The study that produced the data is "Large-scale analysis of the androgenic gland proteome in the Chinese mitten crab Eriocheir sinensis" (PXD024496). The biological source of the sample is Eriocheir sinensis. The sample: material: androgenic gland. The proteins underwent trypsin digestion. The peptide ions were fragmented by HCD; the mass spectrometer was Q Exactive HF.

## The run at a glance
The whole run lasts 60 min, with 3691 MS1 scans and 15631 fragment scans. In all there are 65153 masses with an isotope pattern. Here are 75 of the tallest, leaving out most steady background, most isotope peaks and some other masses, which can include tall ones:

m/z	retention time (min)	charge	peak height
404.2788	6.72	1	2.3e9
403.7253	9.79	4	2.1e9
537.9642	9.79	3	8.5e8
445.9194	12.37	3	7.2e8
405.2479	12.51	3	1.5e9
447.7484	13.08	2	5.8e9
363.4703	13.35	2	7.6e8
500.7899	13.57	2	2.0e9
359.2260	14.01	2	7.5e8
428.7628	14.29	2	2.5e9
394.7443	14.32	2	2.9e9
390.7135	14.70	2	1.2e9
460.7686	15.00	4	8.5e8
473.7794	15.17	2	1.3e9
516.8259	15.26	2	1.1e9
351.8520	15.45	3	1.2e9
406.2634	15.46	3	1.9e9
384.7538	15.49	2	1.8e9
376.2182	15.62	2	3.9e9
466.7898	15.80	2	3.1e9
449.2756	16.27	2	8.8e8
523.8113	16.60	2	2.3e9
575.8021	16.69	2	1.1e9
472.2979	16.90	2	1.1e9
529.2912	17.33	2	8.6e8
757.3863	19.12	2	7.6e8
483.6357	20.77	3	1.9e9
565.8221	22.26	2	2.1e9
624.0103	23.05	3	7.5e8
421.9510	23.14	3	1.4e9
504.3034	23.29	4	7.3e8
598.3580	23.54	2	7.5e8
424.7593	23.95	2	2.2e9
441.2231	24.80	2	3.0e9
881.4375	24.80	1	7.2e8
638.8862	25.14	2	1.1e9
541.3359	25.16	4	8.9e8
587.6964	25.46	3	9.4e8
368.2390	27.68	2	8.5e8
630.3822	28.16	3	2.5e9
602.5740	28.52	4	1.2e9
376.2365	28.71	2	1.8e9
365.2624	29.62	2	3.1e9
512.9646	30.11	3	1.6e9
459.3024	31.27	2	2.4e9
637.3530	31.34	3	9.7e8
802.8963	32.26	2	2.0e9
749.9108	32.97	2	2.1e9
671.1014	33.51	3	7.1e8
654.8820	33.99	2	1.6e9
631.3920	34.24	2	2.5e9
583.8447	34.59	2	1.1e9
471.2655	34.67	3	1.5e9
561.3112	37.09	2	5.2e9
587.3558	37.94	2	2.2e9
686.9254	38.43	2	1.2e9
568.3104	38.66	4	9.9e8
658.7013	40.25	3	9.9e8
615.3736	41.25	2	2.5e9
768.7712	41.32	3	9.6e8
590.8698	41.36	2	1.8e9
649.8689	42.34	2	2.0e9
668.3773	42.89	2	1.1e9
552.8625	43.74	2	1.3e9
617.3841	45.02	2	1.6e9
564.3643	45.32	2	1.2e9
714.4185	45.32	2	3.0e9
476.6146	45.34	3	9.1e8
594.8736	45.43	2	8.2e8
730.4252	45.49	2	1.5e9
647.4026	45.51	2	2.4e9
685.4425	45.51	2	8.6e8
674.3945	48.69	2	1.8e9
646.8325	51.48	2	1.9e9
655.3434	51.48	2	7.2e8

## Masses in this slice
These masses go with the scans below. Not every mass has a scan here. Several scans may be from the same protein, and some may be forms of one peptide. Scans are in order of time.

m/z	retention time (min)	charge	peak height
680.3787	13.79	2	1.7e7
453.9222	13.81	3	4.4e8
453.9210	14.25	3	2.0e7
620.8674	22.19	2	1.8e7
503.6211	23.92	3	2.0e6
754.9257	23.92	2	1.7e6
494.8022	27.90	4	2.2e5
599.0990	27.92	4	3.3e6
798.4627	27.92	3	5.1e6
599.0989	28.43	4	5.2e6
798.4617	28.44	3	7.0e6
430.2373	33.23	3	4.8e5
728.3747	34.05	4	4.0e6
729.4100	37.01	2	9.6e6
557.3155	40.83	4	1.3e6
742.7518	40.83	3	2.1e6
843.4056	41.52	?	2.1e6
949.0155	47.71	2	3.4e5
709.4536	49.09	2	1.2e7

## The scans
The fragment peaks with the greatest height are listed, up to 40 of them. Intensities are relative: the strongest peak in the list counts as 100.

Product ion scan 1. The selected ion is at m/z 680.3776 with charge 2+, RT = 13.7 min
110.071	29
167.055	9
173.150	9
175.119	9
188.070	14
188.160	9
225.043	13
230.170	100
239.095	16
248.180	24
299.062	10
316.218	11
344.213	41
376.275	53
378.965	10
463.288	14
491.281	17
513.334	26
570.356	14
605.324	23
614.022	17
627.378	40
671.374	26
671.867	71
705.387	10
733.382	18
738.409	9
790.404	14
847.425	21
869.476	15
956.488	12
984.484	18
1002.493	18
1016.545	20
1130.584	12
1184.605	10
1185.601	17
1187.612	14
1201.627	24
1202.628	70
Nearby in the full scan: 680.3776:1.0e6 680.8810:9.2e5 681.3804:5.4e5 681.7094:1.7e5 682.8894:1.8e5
Sequence: (tmt)-NFNQGGHK(tmt)
Probability: 99%
Source protein: Voltage-dependent anion-selective channel (D9IG67, Eriocheir sinensis)
Peak annotations: 110.071 [H immonium]; 230.170 [cleaved tag]; 316.218 [a(1)]; 344.213 [b(1)]; 376.275 [y(1)]; 463.288 [a(2)]; 491.281 [b(2)]; 513.334 [y(2)]; 570.356 [y(3)]; 605.324 [b(3)]; 627.378 [y(4)]; 671.374 [p-H2O(2+)]; 671.867 [p-NH3(2+)]; 705.387 [a(4)]; 733.382 [b(4)]; 738.409 [y(5)-NH3]; 790.404 [b(5)]; 847.425 [b(6)]; 869.476 [y(6)]; 956.488 [a(7)]; 984.484 [b(7)]; 1016.545 [y(7)]

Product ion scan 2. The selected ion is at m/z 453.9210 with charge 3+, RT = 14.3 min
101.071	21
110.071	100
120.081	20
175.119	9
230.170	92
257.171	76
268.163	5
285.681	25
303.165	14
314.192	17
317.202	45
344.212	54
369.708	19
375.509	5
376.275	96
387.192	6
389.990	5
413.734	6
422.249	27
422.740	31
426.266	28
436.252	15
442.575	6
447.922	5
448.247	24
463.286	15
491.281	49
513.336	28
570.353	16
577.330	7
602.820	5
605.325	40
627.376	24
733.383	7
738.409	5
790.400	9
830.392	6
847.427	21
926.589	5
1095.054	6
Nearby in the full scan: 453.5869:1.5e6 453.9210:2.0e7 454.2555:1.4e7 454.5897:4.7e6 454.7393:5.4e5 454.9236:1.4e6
The same neutral mass as scan 1, in a different charge state. Recurring here: scan 1's b(3), b(4), b(5), b(6), y(1), y(2), y(3) and y(4).
Sequence: (tmt)-NFNQGGHK(tmt)
Probability: 99%
Source protein: Voltage-dependent anion-selective channel (D9IG67, Eriocheir sinensis)
Peak annotations: 101.071 [Q immonium]; 110.071 [H immonium]; 120.081 [F immonium]; 230.170 [cleaved tag]; 257.171 [y(2)(2+)]; 285.681 [y(3)(2+)]; 314.192 [y(4)(2+)]; 344.212 [b(1)]; 369.708 [y(5)-NH3(2+)]; 376.275 [y(1)]; 447.922 [p-H2O(3+)]; 448.247 [p-NH3(3+)]; 463.286 [a(2)]; 491.281 [b(2)]; 513.336 [y(2)]; 570.353 [y(3)]; 577.330 [a(3)]; 605.325 [b(3)]; 627.376 [y(4)]; 733.383 [b(4)]; 738.409 [y(5)-NH3]; 790.400 [b(5)]; 830.392 [b(6)-NH3]; 847.427 [b(6)]

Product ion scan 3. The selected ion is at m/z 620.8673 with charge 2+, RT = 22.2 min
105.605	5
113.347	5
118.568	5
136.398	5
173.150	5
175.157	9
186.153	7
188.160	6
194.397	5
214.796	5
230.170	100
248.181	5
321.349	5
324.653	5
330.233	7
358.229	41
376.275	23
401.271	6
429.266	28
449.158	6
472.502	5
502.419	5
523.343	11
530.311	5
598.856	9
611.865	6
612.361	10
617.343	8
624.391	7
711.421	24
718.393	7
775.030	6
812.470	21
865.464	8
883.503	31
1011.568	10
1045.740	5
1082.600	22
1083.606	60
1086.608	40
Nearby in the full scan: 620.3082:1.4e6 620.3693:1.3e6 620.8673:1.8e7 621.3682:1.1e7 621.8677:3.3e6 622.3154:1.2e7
Sequence: (tmt)-QATSTFK(tmt)
Probability: 99%
Source protein: Integrin beta (A0A0G3BIA0, Eriocheir sinensis)
Peak annotations: 230.170 [cleaved tag]; 330.233 [a(1)]; 358.229 [b(1)]; 376.275 [y(1)]; 401.271 [a(2)]; 429.266 [b(2)]; 523.343 [y(2)]; 530.311 [b(3)]; 611.865 [p-H2O(2+)]; 617.343 [b(4)]; 624.391 [y(3)]; 711.421 [y(4)]; 718.393 [b(5)]; 812.470 [y(5)]; 865.464 [b(6)]; 883.503 [y(6)]

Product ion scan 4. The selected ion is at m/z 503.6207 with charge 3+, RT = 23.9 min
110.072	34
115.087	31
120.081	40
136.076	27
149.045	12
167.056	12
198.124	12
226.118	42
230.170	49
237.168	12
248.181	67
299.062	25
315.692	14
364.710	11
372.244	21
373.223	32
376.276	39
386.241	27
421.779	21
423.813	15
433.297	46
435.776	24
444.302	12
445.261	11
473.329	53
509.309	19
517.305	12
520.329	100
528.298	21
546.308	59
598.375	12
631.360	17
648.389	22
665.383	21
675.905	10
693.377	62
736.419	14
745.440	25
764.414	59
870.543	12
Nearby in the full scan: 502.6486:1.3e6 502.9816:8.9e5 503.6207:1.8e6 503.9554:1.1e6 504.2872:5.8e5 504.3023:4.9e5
Sequence: (tmt)-NTTFAPQSGK(tmt)
Probability: 99%
Source protein: Voltage-dependent anion-selective channel (D9IG67, Eriocheir sinensis)
Peak annotations: 120.081 [F immonium]; 198.124 [internal PQ-CO]; 226.118 [internal PQ]; 230.170 [cleaved tag]; 315.692 [y(4)-H2O(2+)]; 364.710 [y(5)-NH3(2+)]; 373.223 [y(5)(2+)]; 376.276 [y(1)]; 433.297 [y(2)]; 445.261 [b(2)]; 520.329 [y(3)]; 528.298 [b(3)-H2O]; 546.308 [b(3)]; 631.360 [y(4)-NH3]; 648.389 [y(4)]; 665.383 [a(4)]; 693.377 [b(4)]; 736.419 [a(5)]; 745.440 [y(5)]; 764.414 [b(5)]

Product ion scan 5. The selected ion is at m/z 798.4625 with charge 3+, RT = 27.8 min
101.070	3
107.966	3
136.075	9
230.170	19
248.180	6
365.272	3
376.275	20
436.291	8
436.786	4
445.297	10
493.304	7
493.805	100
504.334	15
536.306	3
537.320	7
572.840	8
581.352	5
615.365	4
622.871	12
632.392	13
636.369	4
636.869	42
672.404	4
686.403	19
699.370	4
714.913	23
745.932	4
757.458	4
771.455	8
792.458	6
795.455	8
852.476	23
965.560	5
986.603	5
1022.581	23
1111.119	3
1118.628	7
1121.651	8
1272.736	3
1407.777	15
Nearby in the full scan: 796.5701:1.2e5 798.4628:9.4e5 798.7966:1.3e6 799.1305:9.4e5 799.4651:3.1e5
Sequence: (tmt)-AK(tmt)VNN(deam)SAQVGLGYQQK(tmt)
Probability: 95%
Source protein: Voltage-dependent anion-selective channel (D9IG67, Eriocheir sinensis)
Peak annotations: 101.070 [Q immonium]; 136.075 [Y immonium]; 230.170 [cleaved tag]; 376.275 [y(1)]; 436.291 [b(4)(2+)]; 493.805 [b(5)(2+)]; 504.334 [y(2)]; 537.320 [b(6)(2+)]; 572.840 [b(7)(2+)]; 615.365 [y(3)-NH3]; 632.392 [y(3)]; 636.869 [b(8)(2+)]; 686.403 [b(9)(2+)]; 714.913 [b(10)(2+)]; 771.455 [b(11)(2+)]; 792.458 [p-H2O(3+)]; 795.455 [y(4)]; 852.476 [y(5)]; 965.560 [y(6)]; 986.603 [b(5)]; 1022.581 [y(7)]; 1121.651 [y(8)]; 1272.736 [b(8)]; 1407.777 [y(11)]

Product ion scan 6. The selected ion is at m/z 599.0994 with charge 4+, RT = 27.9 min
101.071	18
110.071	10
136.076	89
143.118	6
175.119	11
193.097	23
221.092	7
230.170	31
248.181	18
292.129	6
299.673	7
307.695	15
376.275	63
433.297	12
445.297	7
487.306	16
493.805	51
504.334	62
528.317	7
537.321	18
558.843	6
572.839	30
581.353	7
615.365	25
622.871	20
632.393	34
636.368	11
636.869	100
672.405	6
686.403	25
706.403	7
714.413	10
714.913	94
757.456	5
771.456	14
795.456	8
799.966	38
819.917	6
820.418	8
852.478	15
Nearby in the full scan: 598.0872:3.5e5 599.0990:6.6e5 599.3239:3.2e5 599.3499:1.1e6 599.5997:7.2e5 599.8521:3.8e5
The same neutral mass as scan 5, in a different charge state and at about the same time. The peaks in common include that scan's b(9)(2+), b(10)(2+), b(11)(2+), y(1), y(2), y(3), y(4) and y(5).
Sequence: (tmt)-AK(tmt)VNN(deam)SAQVGLGYQQK(tmt)
Probability: 55%
Also possible: (tmt)-AK(tmt)VN(deam)NSAQVGLGYQQK(tmt) 40%
The fragments leave the site open.
Source protein: Voltage-dependent anion-selective channel (D9IG67, Eriocheir sinensis)
Peak annotations, assuming the first: 101.071 [Q immonium]; 136.076 [Y immonium]; 193.097 [internal GY-CO]; 221.092 [internal GY]; 230.170 [cleaved tag]; 292.129 [internal YQ]; 376.275 [y(1)]; 487.306 [y(2)-NH3]; 493.805 [b(5)(2+)]; 504.334 [y(2)]; 528.317 [b(6)-H2O(2+)]; 537.321 [b(6)(2+)]; 572.839 [b(7)(2+)]; 615.365 [y(3)-NH3]; 632.393 [y(3)]; 636.869 [b(8)(2+)]; 686.403 [b(9)(2+)]; 706.403 [b(10)-NH3(2+)]; 714.913 [b(10)(2+)]; 771.456 [b(11)(2+)]; 795.456 [y(4)]; 799.966 [b(12)(2+)]; 852.478 [y(5)]

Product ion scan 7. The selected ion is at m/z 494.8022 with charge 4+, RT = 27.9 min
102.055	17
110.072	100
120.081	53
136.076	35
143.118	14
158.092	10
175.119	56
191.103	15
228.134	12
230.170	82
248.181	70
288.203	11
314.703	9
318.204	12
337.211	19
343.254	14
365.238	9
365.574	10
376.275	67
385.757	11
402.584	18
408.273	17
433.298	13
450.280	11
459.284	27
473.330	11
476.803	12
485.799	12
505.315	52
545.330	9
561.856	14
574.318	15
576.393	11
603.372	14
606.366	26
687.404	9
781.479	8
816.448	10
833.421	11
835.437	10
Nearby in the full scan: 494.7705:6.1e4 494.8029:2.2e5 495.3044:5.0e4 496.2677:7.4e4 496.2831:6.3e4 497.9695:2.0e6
Sequence: (tmt)-VK(tmt)EHGLTFTEK(tmt)
Probability: 90%
Source protein: Voltage-dependent anion-selective channel (D9IG67, Eriocheir sinensis)
Peak annotations: 102.055 [E immonium]; 110.072 [H immonium]; 120.081 [F immonium]; 230.170 [cleaved tag]; 318.204 [b(4)(3+)]; 337.211 [b(5)(3+)]; 376.275 [y(1)]; 408.273 [b(3)(2+)]; 476.803 [b(4)(2+)]; 505.315 [y(2)]; 561.856 [b(6)(2+)]; 603.372 [b(7)-H2O(2+)]; 606.366 [y(3)]

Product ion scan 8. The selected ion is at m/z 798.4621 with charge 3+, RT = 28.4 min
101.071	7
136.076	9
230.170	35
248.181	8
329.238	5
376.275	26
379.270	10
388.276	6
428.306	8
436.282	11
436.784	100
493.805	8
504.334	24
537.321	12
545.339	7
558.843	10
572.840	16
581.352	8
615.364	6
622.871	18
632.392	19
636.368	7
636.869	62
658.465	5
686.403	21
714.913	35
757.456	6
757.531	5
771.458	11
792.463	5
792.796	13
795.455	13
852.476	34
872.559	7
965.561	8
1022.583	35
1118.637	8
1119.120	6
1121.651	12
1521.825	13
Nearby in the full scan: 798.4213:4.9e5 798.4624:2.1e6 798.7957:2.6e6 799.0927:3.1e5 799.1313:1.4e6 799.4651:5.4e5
Same precursor as scan 5. A modification may sit on another residue here, which would move the fragments between the two sites. Shared peaks include that scan's y(1), y(2), y(3), y(4), y(5), y(6), y(7) and y(8).
Sequence: (tmt)-AK(tmt)VN(deam)NSAQVGLGYQQK(tmt)
Probability: 99%
Source protein: Voltage-dependent anion-selective channel (D9IG67, Eriocheir sinensis)
Peak annotations: 101.071 [Q immonium]; 136.076 [Y immonium]; 230.170 [cleaved tag]; 376.275 [y(1)]; 379.270 [b(3)(2+)]; 436.784 [b(4)(2+)]; 493.805 [b(5)(2+)]; 504.334 [y(2)]; 537.321 [b(6)(2+)]; 572.840 [b(7)(2+)]; 615.364 [y(3)-NH3]; 632.392 [y(3)]; 636.869 [b(8)(2+)]; 658.465 [b(2)]; 686.403 [b(9)(2+)]; 714.913 [b(10)(2+)]; 757.531 [b(3)]; 771.458 [b(11)(2+)]; 792.463 [p-H2O(3+)]; 792.796 [p-H2O(3+) isotope]; 795.455 [y(4)]; 852.476 [y(5)]; 872.559 [b(4)]; 965.561 [y(6)]; 1022.583 [y(7)]; 1121.651 [y(8)]; 1521.825 [y(12)]

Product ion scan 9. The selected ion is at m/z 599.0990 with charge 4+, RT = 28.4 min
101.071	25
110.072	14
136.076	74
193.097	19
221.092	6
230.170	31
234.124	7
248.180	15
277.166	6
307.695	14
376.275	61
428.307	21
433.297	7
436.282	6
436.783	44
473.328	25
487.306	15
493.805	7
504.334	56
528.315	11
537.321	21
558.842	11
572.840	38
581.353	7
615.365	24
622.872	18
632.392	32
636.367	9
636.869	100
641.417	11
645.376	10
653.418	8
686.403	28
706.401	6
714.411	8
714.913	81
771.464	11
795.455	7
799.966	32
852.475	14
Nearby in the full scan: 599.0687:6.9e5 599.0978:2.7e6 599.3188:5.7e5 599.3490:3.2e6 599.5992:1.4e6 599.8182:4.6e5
Same neutral mass as scan 5, in a different charge state. A modification may sit on another residue here, which would move the fragments between the two sites. The peaks in common include scan 5's b(8)(2+), b(9)(2+), b(10)(2+), y(1), y(2), y(3), y(4) and y(5).
Sequence: (tmt)-AK(tmt)VN(deam)NSAQVGLGYQQK(tmt)
Probability: 90%
Also possible: (tmt)-AK(tmt)VNN(deam)SAQVGLGYQQK(tmt) 5%
The fragments leave the site open.
Source protein: Voltage-dependent anion-selective channel (D9IG67, Eriocheir sinensis)
Peak annotations, assuming the first: 101.071 [Q immonium]; 136.076 [Y immonium]; 193.097 [internal GY-CO]; 221.092 [internal GY]; 230.170 [cleaved tag]; 376.275 [y(1)]; 436.783 [b(4)(2+)]; 487.306 [y(2)-NH3]; 493.805 [b(5)(2+)]; 504.334 [y(2)]; 528.315 [b(6)-H2O(2+)]; 537.321 [b(6)(2+)]; 572.840 [b(7)(2+)]; 615.365 [y(3)-NH3]; 632.392 [y(3)]; 636.869 [b(8)(2+)]; 686.403 [b(9)(2+)]; 706.401 [b(10)-NH3(2+)]; 714.913 [b(10)(2+)]; 795.455 [y(4)]; 799.966 [b(12)(2+)]; 852.475 [y(5)]

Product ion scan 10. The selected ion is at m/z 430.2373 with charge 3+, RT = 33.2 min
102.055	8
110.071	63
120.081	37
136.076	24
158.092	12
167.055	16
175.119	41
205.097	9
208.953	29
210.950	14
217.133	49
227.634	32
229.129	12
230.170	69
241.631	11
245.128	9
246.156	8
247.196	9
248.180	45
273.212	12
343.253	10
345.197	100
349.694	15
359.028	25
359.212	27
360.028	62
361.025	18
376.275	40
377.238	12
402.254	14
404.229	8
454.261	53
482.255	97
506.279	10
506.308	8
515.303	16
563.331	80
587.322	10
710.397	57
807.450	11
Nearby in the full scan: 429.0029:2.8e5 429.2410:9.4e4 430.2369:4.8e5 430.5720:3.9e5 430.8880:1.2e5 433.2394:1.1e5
Sequence: (tmt)-DHPFGFIAR
Probability: 99%
Source protein: SUMO-conjugating enzyme (UBC9, G9BMP2, Eriocheir sinensis)
Peak annotations: 110.071 [H immonium]; 120.081 [F immonium]; 158.092 [y(1)-NH3]; 175.119 [y(1)]; 205.097 [internal FG]; 217.133 [internal PF-CO]; 229.129 [y(2)-NH3]; 230.170 [cleaved tag]; 241.631 [b(2)(2+)]; 245.128 [internal PF]; 246.156 [y(2)]; 345.197 [b(1)]; 404.229 [y(7)(2+)]; 454.261 [a(2)]; 482.255 [b(2)]; 506.308 [y(4)]; 563.331 [y(5)]; 710.397 [y(6)]; 807.450 [y(7)]

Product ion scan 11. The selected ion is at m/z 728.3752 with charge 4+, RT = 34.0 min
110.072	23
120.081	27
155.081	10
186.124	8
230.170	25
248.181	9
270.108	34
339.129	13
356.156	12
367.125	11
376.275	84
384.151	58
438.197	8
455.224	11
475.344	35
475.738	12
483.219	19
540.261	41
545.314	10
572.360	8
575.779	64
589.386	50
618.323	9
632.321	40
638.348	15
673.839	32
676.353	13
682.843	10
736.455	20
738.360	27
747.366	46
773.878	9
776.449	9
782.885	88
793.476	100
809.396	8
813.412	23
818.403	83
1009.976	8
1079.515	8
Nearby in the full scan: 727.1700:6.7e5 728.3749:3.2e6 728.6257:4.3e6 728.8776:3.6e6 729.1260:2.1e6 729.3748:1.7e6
Sequence: (tmt)-SVEMHHEALTEAAPGDNVGFNVK(tmt)
Probability: 75%
Peak annotations: 110.072 [H immonium]; 120.081 [F immonium]; 155.081 [internal PG]; 230.170 [cleaved tag]; 270.108 [internal PGD]; 376.275 [y(1)]; 384.151 [internal PGDN]; 475.344 [y(2)]; 475.738 [b(6)(2+)]; 483.219 [internal PGDNV]; 540.261 [b(7)(2+)]; 545.314 [b(3)]; 572.360 [y(3)-NH3]; 575.779 [b(8)(2+)]; 589.386 [y(3)]; 632.321 [b(9)(2+)]; 638.348 [y(10)(2+)]; 673.839 [b(10)-H2O(2+)]; 676.353 [b(4)]; 682.843 [b(10)(2+)]; 736.455 [y(4)]; 738.360 [b(11)-H2O(2+)]; 747.366 [b(11)(2+)]; 773.878 [b(12)-H2O(2+)]; 776.449 [y(5)-NH3]; 782.885 [b(12)(2+)]; 793.476 [y(5)]; 809.396 [b(13)-H2O(2+)]; 813.412 [b(5)]; 818.403 [b(13)(2+)]; 1009.976 [b(17)(2+)]; 1079.515 [b(7)]

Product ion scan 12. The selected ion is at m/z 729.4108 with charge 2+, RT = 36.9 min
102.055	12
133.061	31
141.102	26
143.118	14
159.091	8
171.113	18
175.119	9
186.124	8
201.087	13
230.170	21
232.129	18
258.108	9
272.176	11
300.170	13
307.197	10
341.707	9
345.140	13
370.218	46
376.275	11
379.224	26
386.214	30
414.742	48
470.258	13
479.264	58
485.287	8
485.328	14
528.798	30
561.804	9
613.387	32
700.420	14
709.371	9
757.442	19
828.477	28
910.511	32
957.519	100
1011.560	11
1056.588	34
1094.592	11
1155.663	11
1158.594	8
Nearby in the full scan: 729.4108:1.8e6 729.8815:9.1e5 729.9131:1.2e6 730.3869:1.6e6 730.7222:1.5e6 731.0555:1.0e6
Sequence: (tmt)-AALQSGAEVVAVN
Probability: 99%
Source protein: Glyceraldehyde-3-phosphate dehydrogenase (D7RF64, Eriocheir sinensis)
Peak annotations: 102.055 [E immonium]; 133.061 [y(1)]; 230.170 [cleaved tag]; 232.129 [y(2)]; 258.108 [internal GAE]; 345.140 [internal SGAE]; 485.328 [b(3)]; 613.387 [b(4)]; 700.420 [b(5)]; 757.442 [b(6)]; 828.477 [b(7)]; 957.519 [b(8)]; 1056.588 [b(9)]; 1155.663 [b(10)]

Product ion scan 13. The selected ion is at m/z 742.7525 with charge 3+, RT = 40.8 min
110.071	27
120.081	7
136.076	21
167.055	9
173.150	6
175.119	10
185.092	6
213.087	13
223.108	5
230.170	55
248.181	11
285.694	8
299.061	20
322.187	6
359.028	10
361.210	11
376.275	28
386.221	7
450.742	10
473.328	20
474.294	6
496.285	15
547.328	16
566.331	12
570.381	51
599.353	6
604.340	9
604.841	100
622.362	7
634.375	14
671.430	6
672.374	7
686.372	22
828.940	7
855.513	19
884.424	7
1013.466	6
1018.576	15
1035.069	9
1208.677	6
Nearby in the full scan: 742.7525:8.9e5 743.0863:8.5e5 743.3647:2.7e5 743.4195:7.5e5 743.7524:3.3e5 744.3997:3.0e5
Sequence: (tmt)-MIFK(tmt)DDYPSTPPK(tmt)
Probability: 99%
Source protein: SUMO-conjugating enzyme (UBC9, G9BMP2, Eriocheir sinensis)
Peak annotations: 120.081 [F immonium]; 136.076 [Y immonium]; 185.092 [internal PS]; 230.170 [cleaved tag]; 285.694 [y(3)(2+)]; 361.210 [b(1)]; 376.275 [y(1)]; 473.328 [y(2)]; 474.294 [b(2)]; 547.328 [b(5)(2+)]; 570.381 [y(3)]; 604.841 [b(6)(2+)]; 671.430 [y(4)]; 686.372 [b(7)(2+)]; 828.940 [b(10)(2+)]; 855.513 [y(6)]; 1018.576 [y(7)]; 1208.677 [b(6)]

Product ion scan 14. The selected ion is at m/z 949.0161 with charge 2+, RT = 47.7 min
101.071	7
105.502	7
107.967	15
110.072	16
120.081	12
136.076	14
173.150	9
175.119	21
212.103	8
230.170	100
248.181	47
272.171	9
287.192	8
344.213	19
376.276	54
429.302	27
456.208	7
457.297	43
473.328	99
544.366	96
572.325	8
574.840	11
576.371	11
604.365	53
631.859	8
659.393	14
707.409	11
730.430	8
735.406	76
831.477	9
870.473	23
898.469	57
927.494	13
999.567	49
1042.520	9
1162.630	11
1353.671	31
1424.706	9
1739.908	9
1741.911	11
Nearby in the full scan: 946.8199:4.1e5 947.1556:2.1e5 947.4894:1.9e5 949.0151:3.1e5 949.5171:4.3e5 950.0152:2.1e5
Sequence: (tmt)-GGIFMYPATADAPK(tmt)
Probability: 99%
Source protein: Fructose-1,6-bisphosphatase isozyme 2 (A0A140CZC6, Eriocheir sinensis)
Peak annotations: 120.081 [F immonium]; 136.076 [Y immonium]; 230.170 [cleaved tag]; 287.192 [b(1)]; 344.213 [b(2)]; 376.276 [y(1)]; 429.302 [a(3)]; 456.208 [internal PATAD]; 457.297 [b(3)]; 473.328 [y(2)]; 544.366 [y(3)]; 576.371 [a(4)]; 604.365 [b(4)]; 659.393 [y(4)]; 707.409 [a(5)]; 730.430 [y(5)]; 735.406 [b(5)]; 831.477 [y(6)]; 870.473 [a(6)]; 898.469 [b(6)]; 999.567 [y(8)]; 1162.630 [y(9)]; 1353.671 [b(11)]; 1424.706 [b(12)]

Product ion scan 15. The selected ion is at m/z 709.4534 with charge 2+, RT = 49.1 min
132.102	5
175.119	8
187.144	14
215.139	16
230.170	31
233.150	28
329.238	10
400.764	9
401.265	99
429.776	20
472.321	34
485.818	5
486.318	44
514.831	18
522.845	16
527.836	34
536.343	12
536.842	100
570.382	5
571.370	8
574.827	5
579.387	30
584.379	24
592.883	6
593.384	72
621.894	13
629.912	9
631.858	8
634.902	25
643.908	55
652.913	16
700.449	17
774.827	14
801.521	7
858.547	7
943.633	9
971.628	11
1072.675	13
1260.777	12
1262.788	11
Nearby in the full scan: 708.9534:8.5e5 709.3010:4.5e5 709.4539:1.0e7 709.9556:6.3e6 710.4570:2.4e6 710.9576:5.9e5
Sequence: (tmt)-VK(tmt)DGITLTL
Probability: 99%
Source protein: Voltage-dependent anion-selective channel (D9IG67, Eriocheir sinensis)
Peak annotations: 132.102 [y(1)]; 215.139 [y(2)-H2O]; 230.170 [cleaved tag]; 233.150 [y(2)]; 329.238 [b(1)]; 429.776 [b(4)(2+)]; 486.318 [b(5)(2+)]; 527.836 [b(6)-H2O(2+)]; 536.842 [b(6)(2+)]; 584.379 [b(7)-H2O(2+)]; 593.384 [b(7)(2+)]; 634.902 [b(8)-H2O(2+)]; 643.908 [b(8)(2+)]; 700.449 [p-H2O(2+)]; 801.521 [b(3)]; 858.547 [b(4)]; 943.633 [a(5)]; 971.628 [b(5)]; 1072.675 [b(6)]

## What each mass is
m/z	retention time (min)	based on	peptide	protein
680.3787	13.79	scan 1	(tmt)-NFNQGGHK(tmt)	Voltage-dependent anion-selective channel (D9IG67)
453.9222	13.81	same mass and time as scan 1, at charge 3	(tmt)-NFNQGGHK(tmt)	Voltage-dependent anion-selective channel (D9IG67)
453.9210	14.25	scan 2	(tmt)-NFNQGGHK(tmt)	Voltage-dependent anion-selective channel (D9IG67)
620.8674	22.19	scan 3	(tmt)-QATSTFK(tmt)	Integrin beta (A0A0G3BIA0)
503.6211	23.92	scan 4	(tmt)-NTTFAPQSGK(tmt)	Voltage-dependent anion-selective channel (D9IG67)
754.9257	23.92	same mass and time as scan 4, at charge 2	(tmt)-NTTFAPQSGK(tmt)	Voltage-dependent anion-selective channel (D9IG67)
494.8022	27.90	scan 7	(tmt)-VK(tmt)EHGLTFTEK(tmt)	Voltage-dependent anion-selective channel (D9IG67)
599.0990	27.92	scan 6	(tmt)-AK(tmt)VNN(deam)SAQVGLGYQQK(tmt) (site uncertain)	Voltage-dependent anion-selective channel (D9IG67)
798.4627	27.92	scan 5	(tmt)-AK(tmt)VNN(deam)SAQVGLGYQQK(tmt)	Voltage-dependent anion-selective channel (D9IG67)
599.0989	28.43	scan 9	(tmt)-AK(tmt)VN(deam)NSAQVGLGYQQK(tmt) (site uncertain)	Voltage-dependent anion-selective channel (D9IG67)
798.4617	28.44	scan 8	(tmt)-AK(tmt)VN(deam)NSAQVGLGYQQK(tmt)	Voltage-dependent anion-selective channel (D9IG67)
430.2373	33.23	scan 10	(tmt)-DHPFGFIAR	UBC9
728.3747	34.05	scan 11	(tmt)-SVEMHHEALTEAAPGDNVGFNVK(tmt) (uncertain)	-
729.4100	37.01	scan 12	(tmt)-AALQSGAEVVAVN	Glyceraldehyde-3-phosphate dehydrogenase (D7RF64)
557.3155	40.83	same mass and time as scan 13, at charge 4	(tmt)-MIFK(tmt)DDYPSTPPK(tmt)	UBC9
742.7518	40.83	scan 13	(tmt)-MIFK(tmt)DDYPSTPPK(tmt)	UBC9
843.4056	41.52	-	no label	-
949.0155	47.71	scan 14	(tmt)-GGIFMYPATADAPK(tmt)	Fructose-1,6-bisphosphatase isozyme 2 (A0A140CZC6)
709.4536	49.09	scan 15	(tmt)-VK(tmt)DGITLTL	Voltage-dependent anion-selective channel (D9IG67)

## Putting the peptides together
- Scans 1, 2, 4, 5, 6, 7, 8, 9 and 15: 5 peptides of Voltage-dependent anion-selective channel (D9IG67, Eriocheir sinensis). These scans cover residues 63-73, 99-108, 234-258 and 266-273 of its 282 residues.
- Scans 10 and 13: 2 peptides of SUMO-conjugating enzyme (UBC9, G9BMP2, Eriocheir sinensis). These scans cover residues 19-27 and 62-74 of its 160 residues.